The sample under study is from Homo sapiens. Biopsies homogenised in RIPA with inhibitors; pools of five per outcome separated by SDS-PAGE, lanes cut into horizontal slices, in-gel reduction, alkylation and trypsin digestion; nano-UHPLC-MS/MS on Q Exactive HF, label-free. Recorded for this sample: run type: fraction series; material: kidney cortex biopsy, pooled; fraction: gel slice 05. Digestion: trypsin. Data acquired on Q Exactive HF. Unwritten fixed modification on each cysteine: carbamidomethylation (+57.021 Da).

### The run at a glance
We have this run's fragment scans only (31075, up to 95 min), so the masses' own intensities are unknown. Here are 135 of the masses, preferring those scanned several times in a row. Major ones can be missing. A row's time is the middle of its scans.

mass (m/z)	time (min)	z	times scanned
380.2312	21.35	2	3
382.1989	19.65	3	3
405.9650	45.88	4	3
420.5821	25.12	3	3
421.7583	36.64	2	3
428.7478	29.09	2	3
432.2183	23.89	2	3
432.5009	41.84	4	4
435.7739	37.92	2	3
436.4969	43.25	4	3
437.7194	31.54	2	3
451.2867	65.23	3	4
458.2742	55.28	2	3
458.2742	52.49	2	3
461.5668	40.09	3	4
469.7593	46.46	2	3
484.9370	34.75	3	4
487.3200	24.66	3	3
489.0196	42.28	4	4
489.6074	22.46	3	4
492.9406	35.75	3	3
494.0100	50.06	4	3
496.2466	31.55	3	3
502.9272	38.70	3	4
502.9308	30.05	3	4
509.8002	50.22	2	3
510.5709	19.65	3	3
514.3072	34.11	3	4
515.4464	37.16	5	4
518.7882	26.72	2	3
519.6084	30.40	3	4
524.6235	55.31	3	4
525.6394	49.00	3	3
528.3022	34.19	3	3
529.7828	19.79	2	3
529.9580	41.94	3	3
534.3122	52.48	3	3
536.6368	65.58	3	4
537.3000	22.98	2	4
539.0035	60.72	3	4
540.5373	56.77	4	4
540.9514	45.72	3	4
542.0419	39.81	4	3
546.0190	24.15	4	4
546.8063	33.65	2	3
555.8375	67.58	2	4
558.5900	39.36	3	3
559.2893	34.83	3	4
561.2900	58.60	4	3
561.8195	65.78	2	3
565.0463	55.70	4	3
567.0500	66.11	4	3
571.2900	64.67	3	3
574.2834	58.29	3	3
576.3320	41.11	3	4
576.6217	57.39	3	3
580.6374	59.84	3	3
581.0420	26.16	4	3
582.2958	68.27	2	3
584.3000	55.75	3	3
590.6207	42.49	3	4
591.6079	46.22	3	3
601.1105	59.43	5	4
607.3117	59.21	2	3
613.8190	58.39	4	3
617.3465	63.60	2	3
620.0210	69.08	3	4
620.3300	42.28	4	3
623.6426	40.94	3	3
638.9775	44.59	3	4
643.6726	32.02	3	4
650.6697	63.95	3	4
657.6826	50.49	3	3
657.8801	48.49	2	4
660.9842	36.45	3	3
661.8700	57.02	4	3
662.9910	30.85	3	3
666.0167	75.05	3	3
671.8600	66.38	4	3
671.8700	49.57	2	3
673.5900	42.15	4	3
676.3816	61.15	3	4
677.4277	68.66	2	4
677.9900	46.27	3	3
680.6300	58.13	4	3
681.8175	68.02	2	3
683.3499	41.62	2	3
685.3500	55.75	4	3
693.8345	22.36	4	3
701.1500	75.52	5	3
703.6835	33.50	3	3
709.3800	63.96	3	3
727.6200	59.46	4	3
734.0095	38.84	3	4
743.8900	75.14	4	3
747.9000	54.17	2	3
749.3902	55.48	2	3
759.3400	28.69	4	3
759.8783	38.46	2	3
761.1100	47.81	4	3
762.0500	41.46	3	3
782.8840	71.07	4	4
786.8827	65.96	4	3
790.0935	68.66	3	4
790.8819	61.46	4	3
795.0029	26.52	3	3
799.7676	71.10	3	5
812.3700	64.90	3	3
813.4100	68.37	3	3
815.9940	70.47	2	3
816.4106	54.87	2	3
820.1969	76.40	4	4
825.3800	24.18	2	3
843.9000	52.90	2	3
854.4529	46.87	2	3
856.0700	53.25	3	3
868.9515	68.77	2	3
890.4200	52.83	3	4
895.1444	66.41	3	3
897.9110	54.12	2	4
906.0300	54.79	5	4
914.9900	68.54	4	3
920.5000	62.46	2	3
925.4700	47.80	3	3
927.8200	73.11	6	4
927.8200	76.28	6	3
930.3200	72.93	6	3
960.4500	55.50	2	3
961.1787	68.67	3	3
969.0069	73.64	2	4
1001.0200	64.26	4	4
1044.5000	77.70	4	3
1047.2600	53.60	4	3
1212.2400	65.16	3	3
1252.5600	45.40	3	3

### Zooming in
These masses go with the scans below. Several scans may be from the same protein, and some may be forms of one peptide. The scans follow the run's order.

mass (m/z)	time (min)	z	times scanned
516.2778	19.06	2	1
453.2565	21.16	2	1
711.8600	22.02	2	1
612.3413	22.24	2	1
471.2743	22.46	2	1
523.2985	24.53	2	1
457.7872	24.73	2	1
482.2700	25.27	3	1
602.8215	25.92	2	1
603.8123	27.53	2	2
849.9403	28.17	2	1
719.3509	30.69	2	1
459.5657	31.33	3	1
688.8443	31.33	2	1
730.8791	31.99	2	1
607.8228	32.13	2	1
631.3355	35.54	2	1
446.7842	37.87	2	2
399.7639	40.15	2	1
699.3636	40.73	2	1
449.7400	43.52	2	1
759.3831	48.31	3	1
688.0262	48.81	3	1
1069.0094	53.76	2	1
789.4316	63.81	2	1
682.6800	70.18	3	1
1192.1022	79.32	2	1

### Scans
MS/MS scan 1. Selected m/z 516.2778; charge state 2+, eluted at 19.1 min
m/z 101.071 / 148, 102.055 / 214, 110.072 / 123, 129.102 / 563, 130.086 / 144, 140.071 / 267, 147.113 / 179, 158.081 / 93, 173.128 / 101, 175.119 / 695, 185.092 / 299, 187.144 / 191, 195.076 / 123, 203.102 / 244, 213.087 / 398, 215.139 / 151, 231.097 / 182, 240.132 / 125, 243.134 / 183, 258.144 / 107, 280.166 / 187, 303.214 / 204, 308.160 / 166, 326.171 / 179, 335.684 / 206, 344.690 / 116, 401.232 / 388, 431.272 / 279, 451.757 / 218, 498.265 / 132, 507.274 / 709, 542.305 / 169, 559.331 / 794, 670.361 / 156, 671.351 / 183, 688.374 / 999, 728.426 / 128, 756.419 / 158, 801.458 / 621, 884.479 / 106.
Peaks accounted for: y1 +R at 175.119; y2 +K at 303.214; y3 +Q at 431.272; y4 +Q at 559.331; y4^2 at 280.166; y5 +E at 688.374; y5^2 at 344.690; y6 +L at 801.458; y6^2 at 401.232; y7^2 +T at 451.757; b2 +ET at 231.097; y4-NH3 at 542.305; y5-H2O at 670.361; y5-NH3 at 671.351; y5-H2O^2 at 335.684; b2-H2O at 213.087; b3-H2O at 326.171; a1 at 102.055; a2 at 203.102; p-H2O^2 at 507.274; internal-TL-CO at 187.144; internal-TL at 215.139; internal-LE at 243.134; Imm-Q at 101.071
Putative peptide: ETLEQQKR (confidence 99%)
From: Coatomer subunit alpha (COPA, P53621)

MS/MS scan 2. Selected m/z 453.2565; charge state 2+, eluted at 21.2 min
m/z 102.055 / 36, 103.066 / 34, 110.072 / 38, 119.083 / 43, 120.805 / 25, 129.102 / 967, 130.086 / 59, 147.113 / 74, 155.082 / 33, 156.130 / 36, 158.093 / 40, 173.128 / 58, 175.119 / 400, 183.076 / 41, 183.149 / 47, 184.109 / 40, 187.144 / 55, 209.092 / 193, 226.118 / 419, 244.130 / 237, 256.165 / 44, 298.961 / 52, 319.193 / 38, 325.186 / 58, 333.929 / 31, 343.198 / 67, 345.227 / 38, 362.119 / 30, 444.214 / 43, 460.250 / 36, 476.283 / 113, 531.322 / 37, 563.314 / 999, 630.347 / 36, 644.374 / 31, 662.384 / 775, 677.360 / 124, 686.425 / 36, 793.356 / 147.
Peaks accounted for: y1 +R at 175.119; y4 +TTV at 476.283; y5 +S at 563.314; y6 +V at 662.384; b2 +DK at 244.130; b3 +V at 343.198; y1-NH3 at 158.093; y6-H2O at 644.374; b2-H2O at 226.118; b3-H2O at 325.186
Putative peptide: DKVSTTVR (confidence 98%)
From: DnaJ homolog subfamily C member 13 (DNAJC13, O75165)

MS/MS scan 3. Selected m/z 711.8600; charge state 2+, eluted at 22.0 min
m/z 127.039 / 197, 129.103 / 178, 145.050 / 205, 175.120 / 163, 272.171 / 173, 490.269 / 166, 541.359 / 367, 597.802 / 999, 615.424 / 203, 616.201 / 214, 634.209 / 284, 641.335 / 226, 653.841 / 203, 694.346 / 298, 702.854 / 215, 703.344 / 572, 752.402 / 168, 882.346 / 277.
Peaks accounted for: y1 +R at 175.120; y2 +P at 272.171; y4 +RL at 541.359; y10^2 at 597.802; b8 at 882.346; p-H2O^2 at 702.854; p-NH3^2 at 703.344
Putative peptide: VESEQHGDRLPR (confidence 90%)
From: DnaJ homolog subfamily C member 13 (DNAJC13, O75165)

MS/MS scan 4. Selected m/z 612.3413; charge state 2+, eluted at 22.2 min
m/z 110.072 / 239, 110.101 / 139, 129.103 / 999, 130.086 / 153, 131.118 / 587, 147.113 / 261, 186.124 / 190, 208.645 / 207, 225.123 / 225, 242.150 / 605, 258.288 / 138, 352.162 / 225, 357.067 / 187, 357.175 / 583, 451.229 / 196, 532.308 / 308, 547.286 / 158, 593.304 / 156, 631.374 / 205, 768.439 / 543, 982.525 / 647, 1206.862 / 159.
Peaks accounted for: y1 +K at 147.113; y5 at 532.308; y6 +V at 631.374; y7 +H at 768.439; y9 +DV at 982.525; b2 +LQ at 242.150; b3 +D at 357.175; b5 +VH at 593.304; y1-H2O at 129.103; y1-NH3 at 130.086; y10-NH3^2 at 547.286; b2-NH3 at 225.123; internal-GK at 186.124; internal-DVH at 352.162; internal-DVHV at 451.229; Imm-H at 110.072
Putative peptide: LQDVHVAEGKK (confidence 99%)
From: Myosin light chain kinase, smooth muscle (MYLK, Q15746)

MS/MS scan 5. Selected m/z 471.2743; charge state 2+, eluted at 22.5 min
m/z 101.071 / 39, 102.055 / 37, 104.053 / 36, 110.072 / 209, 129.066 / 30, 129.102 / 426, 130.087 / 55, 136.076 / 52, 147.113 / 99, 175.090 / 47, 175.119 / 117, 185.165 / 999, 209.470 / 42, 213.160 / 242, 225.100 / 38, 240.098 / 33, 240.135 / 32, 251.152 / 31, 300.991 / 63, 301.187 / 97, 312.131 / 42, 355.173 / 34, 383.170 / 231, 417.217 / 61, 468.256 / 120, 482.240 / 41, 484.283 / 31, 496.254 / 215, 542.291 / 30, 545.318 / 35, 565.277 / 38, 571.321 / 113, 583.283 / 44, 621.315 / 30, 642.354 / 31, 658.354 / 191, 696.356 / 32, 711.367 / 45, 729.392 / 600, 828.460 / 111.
Peaks accounted for: y1 +K at 147.113; y5 at 571.321; y6 +S at 658.354; y7 +A at 729.392; y8 +V at 828.460; b2 +LV at 213.160; y1-H2O at 129.102; y1-NH3 at 130.087; a2 at 185.165; internal-SH at 225.100; internal-HI at 251.152; internal-SSH at 312.131; internal-ASSH at 383.170; Imm-H at 110.072
Putative peptide: LVASSHISK (confidence 99%)
From: Myosin light chain kinase, smooth muscle (MYLK, Q15746)

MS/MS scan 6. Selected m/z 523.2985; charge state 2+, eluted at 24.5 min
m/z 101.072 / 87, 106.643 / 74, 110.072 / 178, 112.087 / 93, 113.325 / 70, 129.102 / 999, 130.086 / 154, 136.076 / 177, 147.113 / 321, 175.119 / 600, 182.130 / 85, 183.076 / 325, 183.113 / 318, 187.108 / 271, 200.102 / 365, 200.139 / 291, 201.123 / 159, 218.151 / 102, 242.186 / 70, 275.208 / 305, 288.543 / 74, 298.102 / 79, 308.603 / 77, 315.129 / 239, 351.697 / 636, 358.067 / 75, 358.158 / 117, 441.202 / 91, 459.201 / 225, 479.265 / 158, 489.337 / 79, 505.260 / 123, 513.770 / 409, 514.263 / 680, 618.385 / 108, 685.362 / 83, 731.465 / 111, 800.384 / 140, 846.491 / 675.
Peaks accounted for: y1 +K at 147.113; y2 +K at 275.208; y4 +TL at 489.337; y5 +E at 618.385; y6 +I at 731.465; y7 +D at 846.491; b2 +AQ at 200.102; b3 +D at 315.129; y1-H2O at 129.102; y1-NH3 at 130.086; y8-NH3^2 at 479.265; b2-NH3 at 183.076; b3-NH3 at 298.102; internal-DIE at 358.158; Imm-Q at 101.072
Putative peptide: AQDIETLKK (confidence 99%)
From: Transcription elongation factor SPT6 (SUPT6H, Q7KZ85)

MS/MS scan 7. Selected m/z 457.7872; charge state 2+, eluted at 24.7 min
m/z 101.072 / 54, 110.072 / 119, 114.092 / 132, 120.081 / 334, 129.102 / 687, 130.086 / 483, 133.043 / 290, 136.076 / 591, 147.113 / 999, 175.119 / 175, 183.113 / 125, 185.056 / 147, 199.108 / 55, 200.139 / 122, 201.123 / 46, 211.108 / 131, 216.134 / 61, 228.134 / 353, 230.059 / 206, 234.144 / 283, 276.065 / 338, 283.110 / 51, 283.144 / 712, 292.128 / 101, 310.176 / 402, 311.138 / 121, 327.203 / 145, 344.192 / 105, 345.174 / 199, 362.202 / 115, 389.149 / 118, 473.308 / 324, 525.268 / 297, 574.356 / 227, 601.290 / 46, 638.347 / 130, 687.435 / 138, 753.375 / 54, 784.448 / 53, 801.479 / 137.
Peaks accounted for: y1 +K at 147.113; y4 +PTK at 473.308; y5 +T at 574.356; y6 +I at 687.435; y7 +N at 801.479; b2 +LN at 228.134; y1-H2O at 129.102; y1-NH3 at 130.086; y7-NH3 at 784.448; b2-NH3 at 211.108; a2 at 200.139; internal-PTK at 327.203
Putative peptide: LNITPTKK (confidence 99%)
From: Transcription elongation factor SPT6 (SUPT6H, Q7KZ85)
Likely interfering peptide: CDIYQSK (2+, m/z 457.21): y2 at 234.144; b2 at 276.065; y3 at 362.202; b3 at 389.149; y4 at 525.268; y5 at 638.347; y6 at 753.375

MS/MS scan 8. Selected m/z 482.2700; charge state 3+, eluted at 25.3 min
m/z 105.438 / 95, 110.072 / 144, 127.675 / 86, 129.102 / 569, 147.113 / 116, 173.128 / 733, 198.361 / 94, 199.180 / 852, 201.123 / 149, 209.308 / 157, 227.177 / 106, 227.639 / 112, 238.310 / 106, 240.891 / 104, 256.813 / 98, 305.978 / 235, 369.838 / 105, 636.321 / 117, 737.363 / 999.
Peaks accounted for: no ion series assigned
Putative peptide: not identified

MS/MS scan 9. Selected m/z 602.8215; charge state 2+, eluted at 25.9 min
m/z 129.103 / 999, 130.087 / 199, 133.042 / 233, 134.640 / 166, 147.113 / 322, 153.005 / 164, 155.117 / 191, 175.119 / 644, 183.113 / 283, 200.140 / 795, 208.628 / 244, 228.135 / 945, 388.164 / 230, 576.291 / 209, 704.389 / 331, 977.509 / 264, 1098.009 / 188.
Peaks accounted for: y1 +K at 147.113; y6 at 576.291; y7 +K at 704.389; y9 +CI at 977.509; b2 +NL at 228.135; b3 +C at 388.164; y1-H2O at 129.103; y1-NH3 at 130.087; a2 at 200.140; Imm-C(cam) at 133.042
Putative peptide: NLCIKEGATAK (confidence 99%)
From: Myosin light chain kinase, smooth muscle (MYLK, Q15746)

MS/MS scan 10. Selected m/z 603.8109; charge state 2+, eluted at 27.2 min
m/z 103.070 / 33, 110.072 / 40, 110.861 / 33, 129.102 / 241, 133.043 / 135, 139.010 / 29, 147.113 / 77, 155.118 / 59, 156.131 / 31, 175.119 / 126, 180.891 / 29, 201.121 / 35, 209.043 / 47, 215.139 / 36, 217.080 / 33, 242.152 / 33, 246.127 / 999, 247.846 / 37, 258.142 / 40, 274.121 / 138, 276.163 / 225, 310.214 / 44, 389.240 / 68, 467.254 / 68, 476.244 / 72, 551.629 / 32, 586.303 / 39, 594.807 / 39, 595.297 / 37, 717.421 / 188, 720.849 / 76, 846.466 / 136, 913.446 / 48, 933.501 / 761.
Peaks accounted for: y1 +R at 175.119; y2 +T at 276.163; y4 +AE at 476.244; y6 +LK at 717.421; y7 +E at 846.466; y8 +S at 933.501; y8^2 at 467.254; b2 +CI at 274.121; b8-H2O at 913.446; a1 at 133.043; a2 at 246.127; p-H2O^2 at 594.807; p-NH3^2 at 595.297; internal-IS at 201.121; internal-SE at 217.080
Putative peptide: CISELKAETR (confidence 99%)
From: Nuclear mitotic apparatus protein 1 (NUMA1, Q14980)

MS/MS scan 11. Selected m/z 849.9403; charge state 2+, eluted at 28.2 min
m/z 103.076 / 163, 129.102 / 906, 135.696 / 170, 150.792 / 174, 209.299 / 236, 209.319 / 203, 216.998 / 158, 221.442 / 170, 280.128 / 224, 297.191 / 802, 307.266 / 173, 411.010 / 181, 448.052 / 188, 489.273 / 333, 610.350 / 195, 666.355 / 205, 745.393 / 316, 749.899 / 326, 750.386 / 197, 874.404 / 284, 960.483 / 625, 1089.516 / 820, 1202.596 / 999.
Peaks accounted for: y4 at 489.273; y7 +AGQ at 745.393; y9 +SQ at 960.483; y10 +E at 1089.516; y11 +L at 1202.596; y14^2 +PAK at 749.899; b6 at 610.350; b3-H2O at 280.128; internal-PAK at 297.191
Putative peptide: EAPAKLESQAGQQVSR (confidence 90%)
From: Tuberin (TSC2, P49815)

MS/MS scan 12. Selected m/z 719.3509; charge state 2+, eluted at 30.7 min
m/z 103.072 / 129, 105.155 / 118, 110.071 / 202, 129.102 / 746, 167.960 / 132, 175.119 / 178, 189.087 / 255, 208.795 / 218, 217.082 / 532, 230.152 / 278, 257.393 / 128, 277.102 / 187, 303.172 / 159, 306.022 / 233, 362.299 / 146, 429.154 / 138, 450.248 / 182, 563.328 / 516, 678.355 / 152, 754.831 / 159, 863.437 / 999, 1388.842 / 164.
Peaks accounted for: y1 +R at 175.119; y2 +Q at 303.172; y3 +F at 450.248; y4 +I at 563.328; y5 +D at 678.355; y7 +GQ at 863.437; b2 +SE at 217.082; b4-H2O at 429.154; a2 at 189.087
Putative peptide: SEETKGQDIFQR (confidence 99%)
From: DnaJ homolog subfamily C member 13 (DNAJC13, O75165)

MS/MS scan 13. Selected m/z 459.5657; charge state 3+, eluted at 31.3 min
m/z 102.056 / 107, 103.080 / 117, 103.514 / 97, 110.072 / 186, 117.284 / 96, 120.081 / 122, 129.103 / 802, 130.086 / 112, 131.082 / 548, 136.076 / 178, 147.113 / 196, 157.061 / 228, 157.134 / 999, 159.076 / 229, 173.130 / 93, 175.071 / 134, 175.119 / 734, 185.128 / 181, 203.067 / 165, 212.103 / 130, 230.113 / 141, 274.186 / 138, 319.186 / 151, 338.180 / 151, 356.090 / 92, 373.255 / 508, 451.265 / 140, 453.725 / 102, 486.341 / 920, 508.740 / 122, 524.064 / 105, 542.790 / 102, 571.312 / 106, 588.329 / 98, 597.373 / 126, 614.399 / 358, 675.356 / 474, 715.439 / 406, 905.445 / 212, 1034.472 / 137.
Peaks accounted for: y1 +R at 175.119; y2 +Y at 338.180; y3 +I at 451.265; y4 +H at 588.329; y5 +S at 675.356; y7 +TE at 905.445; b2 +AL at 185.128; y8-H2O^2 at 508.740; a2 at 157.134; Imm-E at 102.056; Imm-H at 110.072; Imm-Y at 136.076
Putative peptide: ALSAETESHIYR (confidence 99%)
From: Transmembrane reductase CYB561D2 (CYB561D2, O14569)

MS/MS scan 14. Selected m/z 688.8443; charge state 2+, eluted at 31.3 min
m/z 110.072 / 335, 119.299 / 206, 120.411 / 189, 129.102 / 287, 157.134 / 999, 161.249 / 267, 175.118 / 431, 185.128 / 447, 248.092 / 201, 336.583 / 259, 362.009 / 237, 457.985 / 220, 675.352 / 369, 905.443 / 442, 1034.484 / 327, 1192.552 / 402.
The same neutral mass as scan 13, at another charge and at about the same time. The peaks in common include scan 13's b2, y1, y5 and y7.
Peaks accounted for: y1 +R at 175.118; y5 at 675.352; y7 +TE at 905.443; y8 +E at 1034.484; y10 +SA at 1192.552; b2 +AL at 185.128; a2 at 157.134; Imm-H at 110.072
Putative peptide: ALSAETESHIYR (confidence 90%)
From: Transmembrane reductase CYB561D2 (CYB561D2, O14569)

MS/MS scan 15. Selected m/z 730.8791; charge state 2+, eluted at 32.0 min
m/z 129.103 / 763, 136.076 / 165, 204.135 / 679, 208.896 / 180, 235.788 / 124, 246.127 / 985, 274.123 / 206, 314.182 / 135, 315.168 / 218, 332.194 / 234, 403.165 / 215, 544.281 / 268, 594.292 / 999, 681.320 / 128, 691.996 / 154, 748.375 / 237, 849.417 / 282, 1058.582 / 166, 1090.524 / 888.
Peaks accounted for: y2 +GK at 204.135; y3 +Q at 332.194; y9 at 1058.582; b2 +CL at 274.123; b3 +E at 403.165; y1-H2O at 129.103; y3-H2O at 314.182; y3-NH3 at 315.168; a2 at 246.127
Putative peptide: CLEEKNEILQGK (confidence 80%); alternatively none of these (confidence 20%)
From: Nuclear mitotic apparatus protein 1 (NUMA1, Q14980), if the peptide is right

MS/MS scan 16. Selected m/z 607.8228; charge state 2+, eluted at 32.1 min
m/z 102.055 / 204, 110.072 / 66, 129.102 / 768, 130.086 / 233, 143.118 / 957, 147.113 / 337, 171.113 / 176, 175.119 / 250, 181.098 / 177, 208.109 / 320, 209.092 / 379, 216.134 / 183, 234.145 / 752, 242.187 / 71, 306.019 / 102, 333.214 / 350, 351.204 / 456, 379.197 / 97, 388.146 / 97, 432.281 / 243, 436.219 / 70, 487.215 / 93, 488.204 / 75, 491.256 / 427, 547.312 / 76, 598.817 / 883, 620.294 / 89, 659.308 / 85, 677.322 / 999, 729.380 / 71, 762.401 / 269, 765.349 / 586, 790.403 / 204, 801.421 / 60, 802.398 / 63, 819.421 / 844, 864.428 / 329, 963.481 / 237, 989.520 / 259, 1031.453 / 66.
Peaks accounted for: y1 +K at 147.113; y2 +S at 234.145; y3 +V at 333.214; y4 +V at 432.281; y5 +D at 547.312; y7 +SQ at 762.401; y8 +G at 819.421; y10 +GL at 989.520; y1-H2O at 129.102; y1-NH3 at 130.086; y2-H2O at 216.134; y8-H2O at 801.421; y8-NH3 at 802.398; b2-H2O at 208.109; b2-NH3 at 209.092; b4-NH3 at 379.197; b5-NH3 at 436.219; b8-H2O at 765.349; b9-H2O at 864.428; b10-H2O at 963.481; p-H2O^2 at 598.817; internal-GL-CO at 143.118; internal-GL at 171.113; internal-GSQD at 388.146
Putative peptide: QPGLGSQDVVSK (confidence 99%)
From: Myosin light chain kinase, smooth muscle (MYLK, Q15746)

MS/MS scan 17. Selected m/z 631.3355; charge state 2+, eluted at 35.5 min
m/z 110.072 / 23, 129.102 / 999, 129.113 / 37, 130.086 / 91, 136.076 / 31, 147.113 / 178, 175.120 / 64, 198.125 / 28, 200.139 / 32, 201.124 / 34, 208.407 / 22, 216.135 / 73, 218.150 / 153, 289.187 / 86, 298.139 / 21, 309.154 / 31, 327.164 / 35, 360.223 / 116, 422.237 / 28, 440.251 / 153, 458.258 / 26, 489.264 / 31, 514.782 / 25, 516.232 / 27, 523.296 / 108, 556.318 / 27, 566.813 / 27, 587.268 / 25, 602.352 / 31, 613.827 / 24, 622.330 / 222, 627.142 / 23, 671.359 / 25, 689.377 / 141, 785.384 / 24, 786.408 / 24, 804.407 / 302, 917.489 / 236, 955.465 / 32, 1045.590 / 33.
Peaks accounted for: y1 +K at 147.113; y2 +A at 218.150; y3 +A at 289.187; y4 +A at 360.223; y5 +E at 489.264; y6 +L at 602.352; y7 +S at 689.377; y8 +D at 804.407; y9 +L at 917.489; y10 +K at 1045.590; y10^2 at 523.296; y11^2 +S at 566.813; b4 at 458.258; y1-H2O at 129.102; y1-NH3 at 130.086; y2-H2O at 200.139; y2-NH3 at 201.124; y8-H2O at 786.408; y10-NH3^2 at 514.782; b3-H2O at 327.164; b4-H2O at 440.251; b9-H2O at 955.465; p-H2O^2 at 622.330; internal-SK-H2O at 198.125; internal-SK at 216.135
Putative peptide: ESKLDSLEAAAK (confidence 99%)
From: Myosin light chain kinase, smooth muscle (MYLK, Q15746)

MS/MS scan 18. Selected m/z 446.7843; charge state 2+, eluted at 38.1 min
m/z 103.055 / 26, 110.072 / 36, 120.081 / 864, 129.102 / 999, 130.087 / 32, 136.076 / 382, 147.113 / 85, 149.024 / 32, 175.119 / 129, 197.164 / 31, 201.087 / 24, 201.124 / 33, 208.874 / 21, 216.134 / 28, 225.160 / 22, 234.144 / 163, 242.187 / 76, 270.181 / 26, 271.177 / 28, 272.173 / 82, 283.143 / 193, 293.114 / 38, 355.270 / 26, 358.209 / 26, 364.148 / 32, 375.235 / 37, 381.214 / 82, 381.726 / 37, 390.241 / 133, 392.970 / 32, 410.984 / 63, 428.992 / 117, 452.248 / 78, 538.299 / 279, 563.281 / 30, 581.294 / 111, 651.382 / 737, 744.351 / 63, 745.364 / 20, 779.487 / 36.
Peaks accounted for: y1 +R at 175.119; y3 +SL at 375.235; y4 +Y at 538.299; y5 +L at 651.382; y6^2 +K at 390.241; b2 +LK at 242.187; b3 +L at 355.270; y2-NH3 at 271.177; y3-NH3 at 358.209; y6-NH3^2 at 381.726; b2-NH3 at 225.160; Imm-Y at 136.076
Putative peptide: LKLYSLR (confidence 99%)
From: Dipeptidyl peptidase 4 (DPP4, P27487)

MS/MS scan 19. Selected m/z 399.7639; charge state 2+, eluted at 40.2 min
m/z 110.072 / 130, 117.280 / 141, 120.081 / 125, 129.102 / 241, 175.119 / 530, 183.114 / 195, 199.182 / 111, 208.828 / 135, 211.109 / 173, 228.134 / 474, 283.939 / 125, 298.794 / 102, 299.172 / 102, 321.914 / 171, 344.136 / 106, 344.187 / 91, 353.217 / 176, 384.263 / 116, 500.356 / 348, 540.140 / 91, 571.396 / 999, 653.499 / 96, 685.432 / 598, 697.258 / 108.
Peaks accounted for: y1 +R at 175.119; y4 +VLI at 500.356; y5 +A at 571.396; y6 +N at 685.432; b2 +LN at 228.134; b3 +A at 299.172; y3-NH3 at 384.263; b2-NH3 at 211.109
Putative peptide: LNAVLIR (confidence 98%)
From: Rho guanine nucleotide exchange factor 11 (ARHGEF11, O15085)

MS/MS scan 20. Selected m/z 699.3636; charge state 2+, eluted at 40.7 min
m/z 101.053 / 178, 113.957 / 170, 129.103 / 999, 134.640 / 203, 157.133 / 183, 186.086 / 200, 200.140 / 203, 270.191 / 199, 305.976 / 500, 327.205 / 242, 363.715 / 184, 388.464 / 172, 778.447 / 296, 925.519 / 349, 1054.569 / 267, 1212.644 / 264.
Peaks accounted for: y6 at 778.447; y7 +F at 925.519; y8 +E at 1054.569; y10 +GT at 1212.644; b2 +GQ at 186.086; y1-H2O at 129.103
Putative peptide: GQGTEFNLTFRK (confidence 90%)
From: DnaJ homolog subfamily C member 13 (DNAJC13, O75165)

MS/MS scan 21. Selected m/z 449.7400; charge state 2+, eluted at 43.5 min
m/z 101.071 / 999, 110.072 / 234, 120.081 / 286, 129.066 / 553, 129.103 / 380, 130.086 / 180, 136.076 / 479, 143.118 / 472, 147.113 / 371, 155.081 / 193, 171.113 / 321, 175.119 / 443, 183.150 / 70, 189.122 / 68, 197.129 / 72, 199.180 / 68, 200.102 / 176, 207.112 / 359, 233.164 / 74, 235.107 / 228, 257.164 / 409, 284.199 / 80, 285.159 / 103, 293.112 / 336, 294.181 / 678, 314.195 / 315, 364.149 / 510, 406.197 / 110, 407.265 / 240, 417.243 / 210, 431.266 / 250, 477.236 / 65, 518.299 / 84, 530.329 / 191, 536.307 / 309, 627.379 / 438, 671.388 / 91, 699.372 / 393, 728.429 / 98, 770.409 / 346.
Peaks accounted for: y1 +K at 147.113; y2 +F at 294.181; y3 +I at 407.265; y4 +E at 536.307; y5 +Y at 699.372; y6 +A at 770.409; b2 +GA at 129.066; b3 +A at 200.102; y1-H2O at 129.103; y1-NH3 at 130.086; y4-H2O at 518.299; a2 at 101.071; internal-AY-CO at 207.112; internal-AY at 235.107; internal-YE at 293.112; internal-AYE at 364.149; internal-YEI at 406.197; internal-AYEI at 477.236; Imm-F at 120.081; Imm-Y at 136.076
Putative peptide: GAAYEIFK (confidence 90%)
From: ATP-dependent translocase ABCB1 (ABCB1, P08183)

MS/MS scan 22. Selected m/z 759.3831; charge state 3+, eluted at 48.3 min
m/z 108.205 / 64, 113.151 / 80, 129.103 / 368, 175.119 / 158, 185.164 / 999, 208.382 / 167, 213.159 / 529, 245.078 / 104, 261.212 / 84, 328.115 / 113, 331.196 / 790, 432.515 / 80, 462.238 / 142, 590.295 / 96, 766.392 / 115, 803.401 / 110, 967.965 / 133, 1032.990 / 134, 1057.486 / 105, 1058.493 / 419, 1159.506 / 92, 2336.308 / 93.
Peaks accounted for: y3 +PSK at 331.196; y4 +M at 462.238; y5 +Q at 590.295; y7 +NV at 803.401; y17^2 at 967.965; b2 +VL at 213.159; y1-H2O at 129.103; a2 at 185.164; internal-ED at 245.078
Putative peptide: VLEDNSALDKM(+15.99)LQNVQMPSK (confidence 90%)
From: Dipeptidyl peptidase 4 (DPP4, P27487)

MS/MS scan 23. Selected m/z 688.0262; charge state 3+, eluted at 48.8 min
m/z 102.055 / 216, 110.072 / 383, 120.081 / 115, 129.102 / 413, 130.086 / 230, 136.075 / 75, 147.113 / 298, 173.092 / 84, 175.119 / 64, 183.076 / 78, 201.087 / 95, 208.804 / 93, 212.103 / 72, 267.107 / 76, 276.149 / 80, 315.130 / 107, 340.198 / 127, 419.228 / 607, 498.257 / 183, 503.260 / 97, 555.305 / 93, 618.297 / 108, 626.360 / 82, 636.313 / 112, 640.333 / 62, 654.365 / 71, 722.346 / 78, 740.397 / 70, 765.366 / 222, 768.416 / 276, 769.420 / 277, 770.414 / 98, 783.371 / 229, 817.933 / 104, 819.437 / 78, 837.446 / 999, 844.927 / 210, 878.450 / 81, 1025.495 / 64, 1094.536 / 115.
Peaks accounted for: y1 +K at 147.113; y4 +YST at 498.257; y5 +K at 626.360; y6 +N at 740.397; y7 +P at 837.446; y7^2 at 419.228; y14^2 at 817.933; b2 +EA at 201.087; b3 +N at 315.130; b6 +IHA at 636.313; b7 +F at 783.371; b9 +IE at 1025.495; y1-H2O at 129.102; y1-NH3 at 130.086; y7-H2O at 819.437; b2-H2O at 183.076; b6-H2O at 618.297; b7-H2O at 765.366; b8-H2O at 878.450; b10-H2O at 1094.536; a1 at 102.055; a2 at 173.092; internal-PN at 212.103; internal-PNK at 340.198; internal-PNKY at 503.260; Imm-H at 110.072; Imm-F at 120.081; Imm-Y at 136.075
Putative peptide: EANIHAFIESLPNKYSTK (confidence 99%)
From: ATP-dependent translocase ABCB1 (ABCB1, P08183)

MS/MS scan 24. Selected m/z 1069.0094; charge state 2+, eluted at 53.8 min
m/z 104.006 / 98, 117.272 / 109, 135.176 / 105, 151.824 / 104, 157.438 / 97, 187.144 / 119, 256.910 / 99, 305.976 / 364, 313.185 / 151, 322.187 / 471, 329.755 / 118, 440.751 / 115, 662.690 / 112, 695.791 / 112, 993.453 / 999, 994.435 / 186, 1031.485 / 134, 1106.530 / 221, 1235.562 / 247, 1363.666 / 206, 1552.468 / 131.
Peaks accounted for: y2 +FR at 322.187; y8 at 993.453; y9 +I at 1106.530; y10 +E at 1235.562; y11 +K at 1363.666; b9 at 1031.485; a2 at 187.144
Putative peptide: TLSEDDLKEIPAEQMDFR (confidence 90%)
From: Myosin light chain kinase, smooth muscle (MYLK, Q15746)

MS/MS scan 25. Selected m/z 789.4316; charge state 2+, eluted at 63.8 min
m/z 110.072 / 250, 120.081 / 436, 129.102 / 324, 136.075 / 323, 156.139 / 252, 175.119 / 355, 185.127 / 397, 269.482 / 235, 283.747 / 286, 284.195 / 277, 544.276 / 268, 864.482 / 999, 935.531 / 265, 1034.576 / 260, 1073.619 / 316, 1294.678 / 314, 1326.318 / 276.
Peaks accounted for: y8 at 864.482; y9 +A at 935.531; y10 +V at 1034.576; y12 +ME at 1294.678; b2 +LA at 185.127; b3 +V at 284.195; b5 +ME at 544.276; y1-H2O at 129.102; Imm-F at 120.081
Putative peptide: LAVMEVAPSFSSVLK (confidence 90%)
From: Myosin light chain kinase, smooth muscle (MYLK, Q15746)

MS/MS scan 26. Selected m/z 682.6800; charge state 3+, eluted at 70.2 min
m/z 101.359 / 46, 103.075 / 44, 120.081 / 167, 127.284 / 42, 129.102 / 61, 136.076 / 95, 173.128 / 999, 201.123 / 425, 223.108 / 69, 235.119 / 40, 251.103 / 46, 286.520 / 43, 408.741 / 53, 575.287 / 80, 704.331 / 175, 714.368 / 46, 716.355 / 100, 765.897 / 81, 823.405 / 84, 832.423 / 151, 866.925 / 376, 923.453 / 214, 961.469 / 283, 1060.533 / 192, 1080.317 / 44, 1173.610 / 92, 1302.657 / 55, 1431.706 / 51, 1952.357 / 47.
Peaks accounted for: y5 at 575.287; y6 +E at 704.331; y7 +K at 832.423; y8 +E at 961.469; y9 +V at 1060.533; y10 +L at 1173.610; y11 +E at 1302.657; y12 +E at 1431.706; y12^2 at 716.355; y13^2 +V at 765.897; y14^2 +D at 823.405; y15^2 +S at 866.925; y16^2 +L at 923.453; b2 +SL at 201.123; a2 at 173.128
Putative peptide: SLLSDVEELVEKENQASR (confidence 90%)
From: Laminin subunit alpha-4 (LAMA4, Q16363)

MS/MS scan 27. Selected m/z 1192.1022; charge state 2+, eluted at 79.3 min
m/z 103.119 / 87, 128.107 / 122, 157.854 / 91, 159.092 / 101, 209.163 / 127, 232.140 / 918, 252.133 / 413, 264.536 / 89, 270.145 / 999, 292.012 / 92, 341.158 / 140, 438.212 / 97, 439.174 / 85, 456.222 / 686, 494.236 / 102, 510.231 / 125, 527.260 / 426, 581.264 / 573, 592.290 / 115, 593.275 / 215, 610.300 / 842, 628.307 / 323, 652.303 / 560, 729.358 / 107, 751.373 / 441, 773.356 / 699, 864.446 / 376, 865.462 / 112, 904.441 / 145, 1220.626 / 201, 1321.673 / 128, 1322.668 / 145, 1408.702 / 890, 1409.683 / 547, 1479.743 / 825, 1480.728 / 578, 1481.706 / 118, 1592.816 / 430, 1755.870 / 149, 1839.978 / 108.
Peaks accounted for: y2 +GR at 232.140; y4 +FD at 494.236; y5 +S at 581.264; y6 +A at 652.303; y7 +V at 751.373; y8 +I at 864.446; y11 +ENI at 1220.626; y12 +T at 1321.673; y13 +S at 1408.702; y14 +A at 1479.743; y15 +L at 1592.816; y16 +Y at 1755.870; b2 +(+42.01)-LN at 270.145; b3 +W at 456.222; b4 +A at 527.260; b5 +T at 628.307; b7 +YL at 904.441; b2-H2O at 252.133; b3-H2O at 438.212; b4-NH3 at 510.231; b5-H2O at 610.300; b6-H2O at 773.356; a1 at 128.107; Imm-W at 159.092; y12 13C at 1322.668
Putative peptide: (+42.01)-LNWATYLASTENIIVASFDGR (confidence 85%); alternatively none of these (confidence 15%)
From: Dipeptidyl peptidase 4 (DPP4, P27487)

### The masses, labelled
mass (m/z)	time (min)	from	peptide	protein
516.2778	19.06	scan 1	ETLEQQKR	COPA
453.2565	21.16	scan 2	DKVSTTVR	DNAJC13
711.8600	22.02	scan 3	VESEQHGDRLPR	DNAJC13
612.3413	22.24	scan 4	LQDVHVAEGKK	MYLK
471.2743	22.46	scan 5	LVASSHISK	MYLK
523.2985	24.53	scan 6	AQDIETLKK	SUPT6H
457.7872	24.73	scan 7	LNITPTKK	SUPT6H
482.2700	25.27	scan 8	unknown	-
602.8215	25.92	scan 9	NLCIKEGATAK	MYLK
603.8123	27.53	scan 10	CISELKAETR	NUMA1
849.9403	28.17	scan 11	EAPAKLESQAGQQVSR	TSC2
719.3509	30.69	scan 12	SEETKGQDIFQR	DNAJC13
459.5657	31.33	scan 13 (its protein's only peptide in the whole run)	ALSAETESHIYR	CYB561D2 (rests on one peptide)
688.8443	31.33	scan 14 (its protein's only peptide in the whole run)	ALSAETESHIYR	CYB561D2 (rests on one peptide)
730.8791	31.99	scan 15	CLEEKNEILQGK (uncertain)	NUMA1, if the peptide is right
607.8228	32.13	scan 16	QPGLGSQDVVSK	MYLK
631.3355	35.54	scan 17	ESKLDSLEAAAK	MYLK
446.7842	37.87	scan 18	LKLYSLR	DPP4
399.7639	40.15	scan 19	LNAVLIR	ARHGEF11
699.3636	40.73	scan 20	GQGTEFNLTFRK	DNAJC13
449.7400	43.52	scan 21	GAAYEIFK	ABCB1
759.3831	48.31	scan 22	VLEDNSALDKM(+15.99)LQNVQMPSK	DPP4
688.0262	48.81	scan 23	EANIHAFIESLPNKYSTK	ABCB1
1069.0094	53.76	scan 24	TLSEDDLKEIPAEQMDFR	MYLK
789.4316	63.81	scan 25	LAVMEVAPSFSSVLK	MYLK
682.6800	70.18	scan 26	SLLSDVEELVEKENQASR	LAMA4
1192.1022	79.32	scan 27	(+42.01)-LNWATYLASTENIIVASFDGR	DPP4

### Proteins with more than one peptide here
- Scans 2, 3, 12 and 20: 4 peptides of DnaJ homolog subfamily C member 13 (DNAJC13, O75165). These scans cover residues 63-74, 1154-1165, 1737-1748 and 1936-1943 of its 2243 residues.
- Scans 4, 5, 9, 16, 17, 24 and 25: 7 peptides of Myosin light chain kinase, smooth muscle (MYLK, Q15746). These scans cover residues 6-14, 41-51, 282-293, 386-397, 507-521, 909-926 and 1104-1114 of its 1914 residues.
- Scans 6 and 7: 2 peptides of Transcription elongation factor SPT6 (SUPT6H, Q7KZ85). These scans cover residues 616-623 and 830-838 of its 1726 residues.
- Scans 18, 22 and 27: 3 peptides of Dipeptidyl peptidase 4 (DPP4, P27487). These scans cover residues 55-61, 493-512 and 561-581 of its 766 residues.
- Scans 21 and 23: 2 peptides of ATP-dependent translocase ABCB1 (ABCB1, P08183). These scans cover residues 360-367 and 1151-1168 of its 1280 residues.